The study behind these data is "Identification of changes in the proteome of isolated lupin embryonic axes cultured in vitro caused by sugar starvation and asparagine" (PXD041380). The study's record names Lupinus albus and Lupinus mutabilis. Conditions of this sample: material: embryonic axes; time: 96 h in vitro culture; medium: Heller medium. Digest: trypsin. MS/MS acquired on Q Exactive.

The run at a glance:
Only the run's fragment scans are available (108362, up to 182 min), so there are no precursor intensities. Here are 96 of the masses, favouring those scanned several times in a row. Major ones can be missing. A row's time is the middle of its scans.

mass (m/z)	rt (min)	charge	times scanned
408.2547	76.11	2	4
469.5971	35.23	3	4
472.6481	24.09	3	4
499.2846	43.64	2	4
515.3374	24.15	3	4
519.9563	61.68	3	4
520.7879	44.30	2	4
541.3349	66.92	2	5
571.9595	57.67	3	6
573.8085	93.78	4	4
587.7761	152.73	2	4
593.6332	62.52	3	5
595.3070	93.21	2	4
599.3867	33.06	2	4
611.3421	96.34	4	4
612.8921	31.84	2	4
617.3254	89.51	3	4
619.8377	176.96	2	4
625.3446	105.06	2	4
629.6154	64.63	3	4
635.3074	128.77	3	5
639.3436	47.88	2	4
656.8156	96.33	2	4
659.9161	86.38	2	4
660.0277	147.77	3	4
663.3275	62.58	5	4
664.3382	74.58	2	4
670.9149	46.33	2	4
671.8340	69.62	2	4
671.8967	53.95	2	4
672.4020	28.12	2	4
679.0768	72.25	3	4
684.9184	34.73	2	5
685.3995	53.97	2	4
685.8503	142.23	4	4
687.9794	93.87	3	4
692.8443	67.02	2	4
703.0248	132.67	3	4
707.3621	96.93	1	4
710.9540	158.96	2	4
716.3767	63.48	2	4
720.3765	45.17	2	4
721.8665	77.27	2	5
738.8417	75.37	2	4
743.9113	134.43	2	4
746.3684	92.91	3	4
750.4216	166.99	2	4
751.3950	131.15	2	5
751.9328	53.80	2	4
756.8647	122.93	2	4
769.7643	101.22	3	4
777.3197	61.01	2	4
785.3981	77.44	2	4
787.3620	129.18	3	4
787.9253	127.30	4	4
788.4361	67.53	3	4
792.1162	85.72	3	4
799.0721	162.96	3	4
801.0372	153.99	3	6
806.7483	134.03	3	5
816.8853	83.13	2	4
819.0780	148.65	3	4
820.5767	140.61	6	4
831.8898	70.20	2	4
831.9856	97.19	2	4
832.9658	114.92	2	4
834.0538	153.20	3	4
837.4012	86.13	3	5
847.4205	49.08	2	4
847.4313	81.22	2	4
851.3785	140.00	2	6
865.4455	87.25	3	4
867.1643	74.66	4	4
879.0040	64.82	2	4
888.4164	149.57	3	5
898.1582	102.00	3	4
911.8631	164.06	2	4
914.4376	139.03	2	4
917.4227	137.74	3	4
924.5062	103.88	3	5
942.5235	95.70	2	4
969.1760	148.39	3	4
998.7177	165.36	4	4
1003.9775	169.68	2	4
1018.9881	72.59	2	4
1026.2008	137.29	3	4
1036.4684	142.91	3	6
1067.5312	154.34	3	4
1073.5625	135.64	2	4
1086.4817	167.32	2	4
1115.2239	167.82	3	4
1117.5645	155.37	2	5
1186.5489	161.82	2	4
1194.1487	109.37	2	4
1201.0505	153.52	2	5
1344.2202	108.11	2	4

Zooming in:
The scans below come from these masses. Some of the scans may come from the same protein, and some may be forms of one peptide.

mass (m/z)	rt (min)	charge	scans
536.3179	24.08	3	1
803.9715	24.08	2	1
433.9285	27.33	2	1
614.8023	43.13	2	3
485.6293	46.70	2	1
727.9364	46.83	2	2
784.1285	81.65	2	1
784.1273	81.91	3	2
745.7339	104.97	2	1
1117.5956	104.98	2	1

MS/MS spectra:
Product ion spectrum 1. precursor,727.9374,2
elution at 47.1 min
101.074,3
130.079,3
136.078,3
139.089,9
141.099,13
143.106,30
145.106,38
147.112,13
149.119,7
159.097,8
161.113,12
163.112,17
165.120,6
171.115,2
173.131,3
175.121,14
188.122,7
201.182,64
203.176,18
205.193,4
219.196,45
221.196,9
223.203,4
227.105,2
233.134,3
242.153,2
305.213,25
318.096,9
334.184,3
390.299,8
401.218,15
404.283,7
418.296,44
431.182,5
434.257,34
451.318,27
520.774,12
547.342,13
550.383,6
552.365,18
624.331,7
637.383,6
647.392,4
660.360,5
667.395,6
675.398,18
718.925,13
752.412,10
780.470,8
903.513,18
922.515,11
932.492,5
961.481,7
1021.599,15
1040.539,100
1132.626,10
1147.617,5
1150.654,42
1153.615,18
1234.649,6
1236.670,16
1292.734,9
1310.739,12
Candidate: (itraq8)-ELQLDTK(itraq8) (firm)
Assigned peaks: 451.32 -> y1; 552.37 -> y2; 667.40 -> y3; 780.47 -> y4; 434.26 -> b1; 547.34 -> b2; 675.40 -> b3; 903.51 -> b5; 718.93 -> precursor-H2O^2; 305.21 -> whole tag

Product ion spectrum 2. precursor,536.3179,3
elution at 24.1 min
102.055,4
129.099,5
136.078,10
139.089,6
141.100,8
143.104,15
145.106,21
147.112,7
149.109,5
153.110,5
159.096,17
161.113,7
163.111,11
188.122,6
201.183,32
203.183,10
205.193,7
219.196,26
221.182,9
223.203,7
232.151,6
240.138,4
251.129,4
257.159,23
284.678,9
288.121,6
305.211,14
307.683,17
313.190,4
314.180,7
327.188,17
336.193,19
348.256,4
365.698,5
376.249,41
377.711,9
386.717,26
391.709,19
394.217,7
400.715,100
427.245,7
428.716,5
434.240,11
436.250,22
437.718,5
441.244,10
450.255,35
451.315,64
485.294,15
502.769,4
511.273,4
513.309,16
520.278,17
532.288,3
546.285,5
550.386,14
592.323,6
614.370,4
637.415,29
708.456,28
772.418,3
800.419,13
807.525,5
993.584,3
Candidate: (itraq8)-AHTGEVASVK(itraq8) (firm)
Assigned peaks: 451.32 -> y1; 550.39 -> y2; 637.42 -> y3; 708.46 -> y4; 807.53 -> y5; 993.58 -> y7; 376.25 -> b1; 513.31 -> b2; 257.16 -> b2^2; 307.68 -> b3^2; 336.19 -> b4^2; 800.42 -> b5; 400.72 -> b5^2; 450.26 -> b6^2; 327.19 -> b4-H2O^2; 391.71 -> b5-H2O^2; 441.24 -> b6-H2O^2; 520.28 -> b8-H2O^2; 348.26 -> a1; 288.12 -> int(TGE); 102.06 -> imm(E); 305.21 -> whole tag

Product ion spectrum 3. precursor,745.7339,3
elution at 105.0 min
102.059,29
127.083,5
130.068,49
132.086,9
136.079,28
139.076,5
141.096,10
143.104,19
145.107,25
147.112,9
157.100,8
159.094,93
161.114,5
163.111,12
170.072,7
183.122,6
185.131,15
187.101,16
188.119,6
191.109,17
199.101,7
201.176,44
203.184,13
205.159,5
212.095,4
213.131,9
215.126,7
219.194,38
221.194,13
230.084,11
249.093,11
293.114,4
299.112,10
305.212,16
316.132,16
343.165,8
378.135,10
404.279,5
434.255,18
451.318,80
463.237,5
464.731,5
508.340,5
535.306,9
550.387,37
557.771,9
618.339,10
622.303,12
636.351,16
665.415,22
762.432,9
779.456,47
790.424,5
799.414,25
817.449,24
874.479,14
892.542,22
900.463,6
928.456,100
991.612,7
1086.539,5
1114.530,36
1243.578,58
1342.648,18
Candidate: (itraq8)-ETTYEWEVLNDVK(itraq8) picked at isotope +1 (firm)
Assigned peaks: 451.32 -> y1; 550.39 -> y2; 665.42 -> y3; 779.46 -> y4; 892.54 -> y5; 991.61 -> y6; 434.26 -> b1; 535.31 -> b2; 636.35 -> b3; 799.41 -> b4; 928.46 -> b5; 1114.53 -> b6; 1243.58 -> b7; 1342.65 -> b8; 762.43 -> y4-NH3; 618.34 -> b3-H2O; 900.46 -> a5; 1086.54 -> a6; 293.11 -> int(YE); 316.13 -> int(EW); 159.09 -> imm(W); 305.21 -> whole tag

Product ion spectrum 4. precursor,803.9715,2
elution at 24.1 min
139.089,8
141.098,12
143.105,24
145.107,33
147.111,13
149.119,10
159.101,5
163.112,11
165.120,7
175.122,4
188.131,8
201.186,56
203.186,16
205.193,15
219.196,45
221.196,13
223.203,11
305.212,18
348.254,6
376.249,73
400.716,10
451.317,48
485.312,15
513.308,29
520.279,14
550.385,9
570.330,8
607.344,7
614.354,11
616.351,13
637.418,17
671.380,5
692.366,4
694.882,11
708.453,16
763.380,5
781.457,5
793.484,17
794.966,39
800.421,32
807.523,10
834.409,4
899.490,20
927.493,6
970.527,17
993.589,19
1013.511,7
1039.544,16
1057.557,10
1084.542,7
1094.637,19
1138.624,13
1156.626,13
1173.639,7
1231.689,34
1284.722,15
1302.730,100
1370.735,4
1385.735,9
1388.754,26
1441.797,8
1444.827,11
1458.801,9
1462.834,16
The same neutral mass as scan 2, in a different charge state and at about the same time. Shared peaks include that scan's b5, b5^2, y1, y2, y3, y4, y5 and y7.
Candidate: (itraq8)-AHTGEVASVK(itraq8) (firm)
Assigned peaks: 451.32 -> y1; 550.39 -> y2; 637.42 -> y3; 708.45 -> y4; 807.52 -> y5; 993.59 -> y7; 1094.64 -> y8; 1231.69 -> y9; 616.35 -> y9^2; 376.25 -> b1; 513.31 -> b2; 614.35 -> b3; 671.38 -> b4; 800.42 -> b5; 400.72 -> b5^2; 899.49 -> b6; 970.53 -> b7; 1057.56 -> b8; 1156.63 -> b9; 607.34 -> y9-H2O^2; 1039.54 -> b8-H2O; 520.28 -> b8-H2O^2; 1138.62 -> b9-H2O; 348.25 -> a1; 485.31 -> a2; 794.97 -> precursor-H2O^2; 305.21 -> whole tag

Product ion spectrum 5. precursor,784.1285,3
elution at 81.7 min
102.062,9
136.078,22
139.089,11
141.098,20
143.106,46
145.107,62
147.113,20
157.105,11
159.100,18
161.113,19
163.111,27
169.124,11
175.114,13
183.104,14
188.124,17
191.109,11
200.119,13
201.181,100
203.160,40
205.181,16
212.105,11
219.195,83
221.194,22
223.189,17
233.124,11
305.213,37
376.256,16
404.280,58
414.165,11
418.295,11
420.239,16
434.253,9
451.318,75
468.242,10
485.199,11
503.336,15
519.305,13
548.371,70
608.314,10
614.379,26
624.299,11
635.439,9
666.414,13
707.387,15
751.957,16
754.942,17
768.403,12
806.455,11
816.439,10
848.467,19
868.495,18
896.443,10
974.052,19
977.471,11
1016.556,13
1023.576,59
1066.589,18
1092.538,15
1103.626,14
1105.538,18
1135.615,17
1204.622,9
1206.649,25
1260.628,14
Candidate: (itraq8)-VVTEDLK(itraq8)DIDYK(itraq8) (good)
Assigned peaks: 451.32 -> y1; 614.38 -> y2; 751.96 -> y7^2; 974.05 -> y11^2; 404.28 -> b1; 848.47 -> b5; 754.94 -> b8^2; 136.08 -> imm(Y); 305.21 -> whole tag

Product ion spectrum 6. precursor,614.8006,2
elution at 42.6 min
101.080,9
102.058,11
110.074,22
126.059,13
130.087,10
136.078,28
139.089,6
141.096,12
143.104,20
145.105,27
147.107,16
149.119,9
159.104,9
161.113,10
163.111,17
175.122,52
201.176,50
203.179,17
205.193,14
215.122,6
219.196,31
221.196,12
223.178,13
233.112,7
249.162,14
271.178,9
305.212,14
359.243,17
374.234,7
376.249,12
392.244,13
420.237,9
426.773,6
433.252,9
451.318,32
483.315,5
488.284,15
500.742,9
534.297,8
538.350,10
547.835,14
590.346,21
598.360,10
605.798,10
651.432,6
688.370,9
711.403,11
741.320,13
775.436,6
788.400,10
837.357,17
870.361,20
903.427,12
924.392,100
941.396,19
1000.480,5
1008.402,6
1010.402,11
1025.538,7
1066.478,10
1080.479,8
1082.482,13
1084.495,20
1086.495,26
Candidate: (itraq8)-SC(mmts)AEEALR (firm)
Assigned peaks: 175.12 -> y1; 359.24 -> y3; 488.28 -> y4; 688.37 -> y6; 837.36 -> y7; 392.24 -> b1; 741.32 -> b4; 870.36 -> b5; 941.40 -> b6; 271.18 -> y2-NH3; 605.80 -> precursor-H2O^2; 305.21 -> whole tag

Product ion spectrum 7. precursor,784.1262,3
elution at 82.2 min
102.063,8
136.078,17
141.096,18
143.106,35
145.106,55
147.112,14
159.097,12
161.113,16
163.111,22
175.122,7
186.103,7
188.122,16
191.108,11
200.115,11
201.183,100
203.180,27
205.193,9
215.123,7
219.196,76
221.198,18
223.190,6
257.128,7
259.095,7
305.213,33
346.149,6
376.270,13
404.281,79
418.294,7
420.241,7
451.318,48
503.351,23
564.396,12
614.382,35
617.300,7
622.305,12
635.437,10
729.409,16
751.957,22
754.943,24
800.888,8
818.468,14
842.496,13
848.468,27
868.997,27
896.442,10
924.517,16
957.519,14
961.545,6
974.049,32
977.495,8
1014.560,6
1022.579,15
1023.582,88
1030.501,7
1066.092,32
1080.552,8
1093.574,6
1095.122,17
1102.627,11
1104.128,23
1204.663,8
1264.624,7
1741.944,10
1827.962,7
Same precursor as scan 5. The peaks in common include that scan's b1, b5, b8^2, y1, y2, y7^2 and y11^2.
Candidate: (itraq8)-VVTEDLK(itraq8)DIDYK(itraq8) (firm)
Assigned peaks: 451.32 -> y1; 614.38 -> y2; 729.41 -> y3; 842.50 -> y4; 957.52 -> y5; 751.96 -> y7^2; 924.52 -> y10^2; 974.05 -> y11^2; 404.28 -> b1; 503.35 -> b2; 848.47 -> b5; 961.55 -> b6; 754.94 -> b8^2; 869.00 -> b10^2; 136.08 -> imm(Y); 305.21 -> whole tag

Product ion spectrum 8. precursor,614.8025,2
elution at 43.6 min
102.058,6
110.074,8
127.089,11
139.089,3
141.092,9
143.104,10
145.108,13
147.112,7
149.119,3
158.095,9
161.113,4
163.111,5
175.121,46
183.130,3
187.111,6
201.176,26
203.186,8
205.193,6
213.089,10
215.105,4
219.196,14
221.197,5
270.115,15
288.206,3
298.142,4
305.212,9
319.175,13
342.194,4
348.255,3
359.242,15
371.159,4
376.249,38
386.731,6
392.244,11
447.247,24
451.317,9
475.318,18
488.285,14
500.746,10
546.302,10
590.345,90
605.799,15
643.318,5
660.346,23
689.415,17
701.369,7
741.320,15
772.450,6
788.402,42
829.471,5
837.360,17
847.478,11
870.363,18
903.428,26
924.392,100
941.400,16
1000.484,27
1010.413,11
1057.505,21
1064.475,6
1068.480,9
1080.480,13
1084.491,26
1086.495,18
The same precursor as scan 6. Shared peaks include that scan's b1, b4, b5, b6, y1, y3, y4 and y7.
Candidate: (itraq8)-SC(mmts)AEEALR (firm)
Assigned peaks: 175.12 -> y1; 288.21 -> y2; 359.24 -> y3; 488.29 -> y4; 837.36 -> y7; 392.24 -> b1; 741.32 -> b4; 870.36 -> b5; 941.40 -> b6; 158.10 -> y1-NH3; 605.80 -> precursor-H2O^2; 305.21 -> whole tag

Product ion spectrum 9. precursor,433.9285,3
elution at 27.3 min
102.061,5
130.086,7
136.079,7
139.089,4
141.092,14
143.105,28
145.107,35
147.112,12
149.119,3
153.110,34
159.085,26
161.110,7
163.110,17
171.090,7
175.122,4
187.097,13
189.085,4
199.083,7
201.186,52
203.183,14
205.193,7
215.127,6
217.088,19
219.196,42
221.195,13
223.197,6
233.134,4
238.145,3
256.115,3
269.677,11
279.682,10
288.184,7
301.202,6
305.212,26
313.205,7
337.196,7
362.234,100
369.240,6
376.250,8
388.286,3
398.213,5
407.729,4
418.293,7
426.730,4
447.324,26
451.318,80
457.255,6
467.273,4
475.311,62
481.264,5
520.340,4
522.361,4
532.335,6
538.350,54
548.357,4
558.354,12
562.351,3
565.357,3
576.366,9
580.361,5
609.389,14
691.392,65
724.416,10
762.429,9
Candidate: (itraq8)-GLTDASK(itraq8) (good)
Assigned peaks: 451.32 -> y1; 538.35 -> y2; 269.68 -> y2^2; 609.39 -> y3; 724.42 -> y4; 362.23 -> b1; 576.37 -> b3; 691.39 -> b4; 762.43 -> b5; 520.34 -> y2-H2O; 558.35 -> b3-H2O; 447.32 -> a2; 305.21 -> whole tag

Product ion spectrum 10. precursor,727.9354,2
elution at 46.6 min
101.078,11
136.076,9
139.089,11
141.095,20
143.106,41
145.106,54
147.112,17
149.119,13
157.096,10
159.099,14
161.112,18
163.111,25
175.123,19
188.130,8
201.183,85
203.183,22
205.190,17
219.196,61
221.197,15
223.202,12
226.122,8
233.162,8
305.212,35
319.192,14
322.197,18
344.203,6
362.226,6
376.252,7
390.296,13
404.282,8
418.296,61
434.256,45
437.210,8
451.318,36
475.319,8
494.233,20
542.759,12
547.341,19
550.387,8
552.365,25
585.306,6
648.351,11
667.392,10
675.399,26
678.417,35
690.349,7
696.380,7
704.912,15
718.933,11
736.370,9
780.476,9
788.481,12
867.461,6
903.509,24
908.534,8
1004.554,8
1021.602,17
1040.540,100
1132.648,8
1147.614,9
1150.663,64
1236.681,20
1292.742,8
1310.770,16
The same precursor as scan 1. The peaks in common include that scan's b1, b2, b3, b5, y1, y2, y3 and y4.
Candidate: (itraq8)-ELQLDTK(itraq8) (firm)
Assigned peaks: 451.32 -> y1; 552.37 -> y2; 667.39 -> y3; 780.48 -> y4; 908.53 -> y5; 434.26 -> b1; 547.34 -> b2; 675.40 -> b3; 788.48 -> b4; 903.51 -> b5; 1004.55 -> b6; 718.93 -> precursor-H2O^2; 305.21 -> whole tag

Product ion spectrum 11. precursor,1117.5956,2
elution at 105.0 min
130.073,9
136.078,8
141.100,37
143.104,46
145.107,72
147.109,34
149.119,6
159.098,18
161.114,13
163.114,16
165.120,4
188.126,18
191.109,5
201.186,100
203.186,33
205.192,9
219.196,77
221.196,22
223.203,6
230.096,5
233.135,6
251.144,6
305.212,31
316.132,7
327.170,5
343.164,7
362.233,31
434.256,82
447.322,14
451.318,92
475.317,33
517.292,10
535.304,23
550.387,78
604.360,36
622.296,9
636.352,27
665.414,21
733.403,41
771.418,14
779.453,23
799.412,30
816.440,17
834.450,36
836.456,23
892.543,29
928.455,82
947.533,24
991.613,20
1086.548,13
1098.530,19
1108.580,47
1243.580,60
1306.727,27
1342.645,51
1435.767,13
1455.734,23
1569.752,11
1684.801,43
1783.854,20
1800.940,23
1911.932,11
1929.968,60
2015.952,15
Candidate: (itraq8)-ETTYEWEVLNDVK(itraq8) (firm)
Assigned peaks: 451.32 -> y1; 550.39 -> y2; 665.41 -> y3; 779.45 -> y4; 892.54 -> y5; 991.61 -> y6; 1306.73 -> y8; 1435.77 -> y9; 1800.94 -> y12; 434.26 -> b1; 535.30 -> b2; 636.35 -> b3; 799.41 -> b4; 928.46 -> b5; 1243.58 -> b7; 1342.65 -> b8; 1455.73 -> b9; 1684.80 -> b11; 1783.85 -> b12; 517.29 -> b2-H2O; 771.42 -> a4; 1108.58 -> precursor-H2O^2; 343.16 -> int(LND); 136.08 -> imm(Y); 305.21 -> whole tag

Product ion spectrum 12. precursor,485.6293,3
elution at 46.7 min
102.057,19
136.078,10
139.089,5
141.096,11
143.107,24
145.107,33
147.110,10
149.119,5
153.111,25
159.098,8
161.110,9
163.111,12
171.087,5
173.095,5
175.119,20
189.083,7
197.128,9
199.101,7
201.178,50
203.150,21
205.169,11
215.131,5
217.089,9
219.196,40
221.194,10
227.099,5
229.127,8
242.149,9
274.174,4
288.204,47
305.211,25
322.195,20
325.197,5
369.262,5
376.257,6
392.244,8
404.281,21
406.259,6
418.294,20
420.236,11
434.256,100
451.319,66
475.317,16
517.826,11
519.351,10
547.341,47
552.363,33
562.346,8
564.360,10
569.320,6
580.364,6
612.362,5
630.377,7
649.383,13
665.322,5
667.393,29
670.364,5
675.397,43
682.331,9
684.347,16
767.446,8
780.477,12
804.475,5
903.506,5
The same neutral mass as scan 1, at another charge and at about the same time. Recurring here: scan 1's b1, b2, b3, b5, y1, y2, y3 and y4.
Candidate: (itraq8)-ELQLDTK(itraq8) (firm)
Assigned peaks: 451.32 -> y1; 552.36 -> y2; 667.39 -> y3; 780.48 -> y4; 434.26 -> b1; 547.34 -> b2; 675.40 -> b3; 903.51 -> b5; 649.38 -> y3-H2O; 325.20 -> y3-H2O^2; 406.26 -> a1; 519.35 -> a2; 102.06 -> imm(E); 305.21 -> whole tag

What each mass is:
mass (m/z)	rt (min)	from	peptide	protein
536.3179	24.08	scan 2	(itraq8)-AHTGEVASVK(itraq8)	Putative RNA recognition motif domain-containing protein (A0A6A5NDC1)
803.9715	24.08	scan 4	(itraq8)-AHTGEVASVK(itraq8)	Putative RNA recognition motif domain-containing protein (A0A6A5NDC1)
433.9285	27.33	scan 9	(itraq8)-GLTDASK(itraq8)	Glycine cleavage system P protein (A0A6A5M230)
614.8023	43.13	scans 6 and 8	(itraq8)-SC(mmts)AEEALR	Putative RNA recognition motif domain-containing protein (A0A6A5NDC1)
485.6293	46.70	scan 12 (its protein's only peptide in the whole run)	(itraq8)-ELQLDTK(itraq8)	Putative purine-rich element binding protein family (A0A6A4Q064) (rests on one peptide)
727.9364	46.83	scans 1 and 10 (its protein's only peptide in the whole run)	(itraq8)-ELQLDTK(itraq8)	Putative purine-rich element binding protein family (A0A6A4Q064) (rests on one peptide)
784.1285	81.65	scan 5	(itraq8)-VVTEDLK(itraq8)DIDYK(itraq8)	Glycine cleavage system P protein (A0A6A5M230)
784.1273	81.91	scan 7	(itraq8)-VVTEDLK(itraq8)DIDYK(itraq8)	Glycine cleavage system P protein (A0A6A5M230)
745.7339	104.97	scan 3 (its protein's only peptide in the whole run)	(itraq8)-ETTYEWEVLNDVK(itraq8) picked at isotope +1	Endoplasmin homolog (A0A6A4PPH1) (rests on one peptide)
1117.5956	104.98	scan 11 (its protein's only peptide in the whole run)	(itraq8)-ETTYEWEVLNDVK(itraq8)	Endoplasmin homolog (A0A6A4PPH1) (rests on one peptide)

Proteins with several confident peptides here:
- Scans 2, 4, 6 and 8: 2 peptides of Putative RNA recognition motif domain-containing protein (Lalb_Chr20g0118581, A0A6A5NDC1, Lupinus albus). These scans cover residues 76-85 and 301-308 of its 397 residues.
- Scans 5, 7 and 9: 2 peptides of Glycine cleavage system P protein (Lalb_Chr23g0267761, A0A6A5M230, Lupinus albus). These scans cover residues 273-284 and 857-863 of its 1048 residues.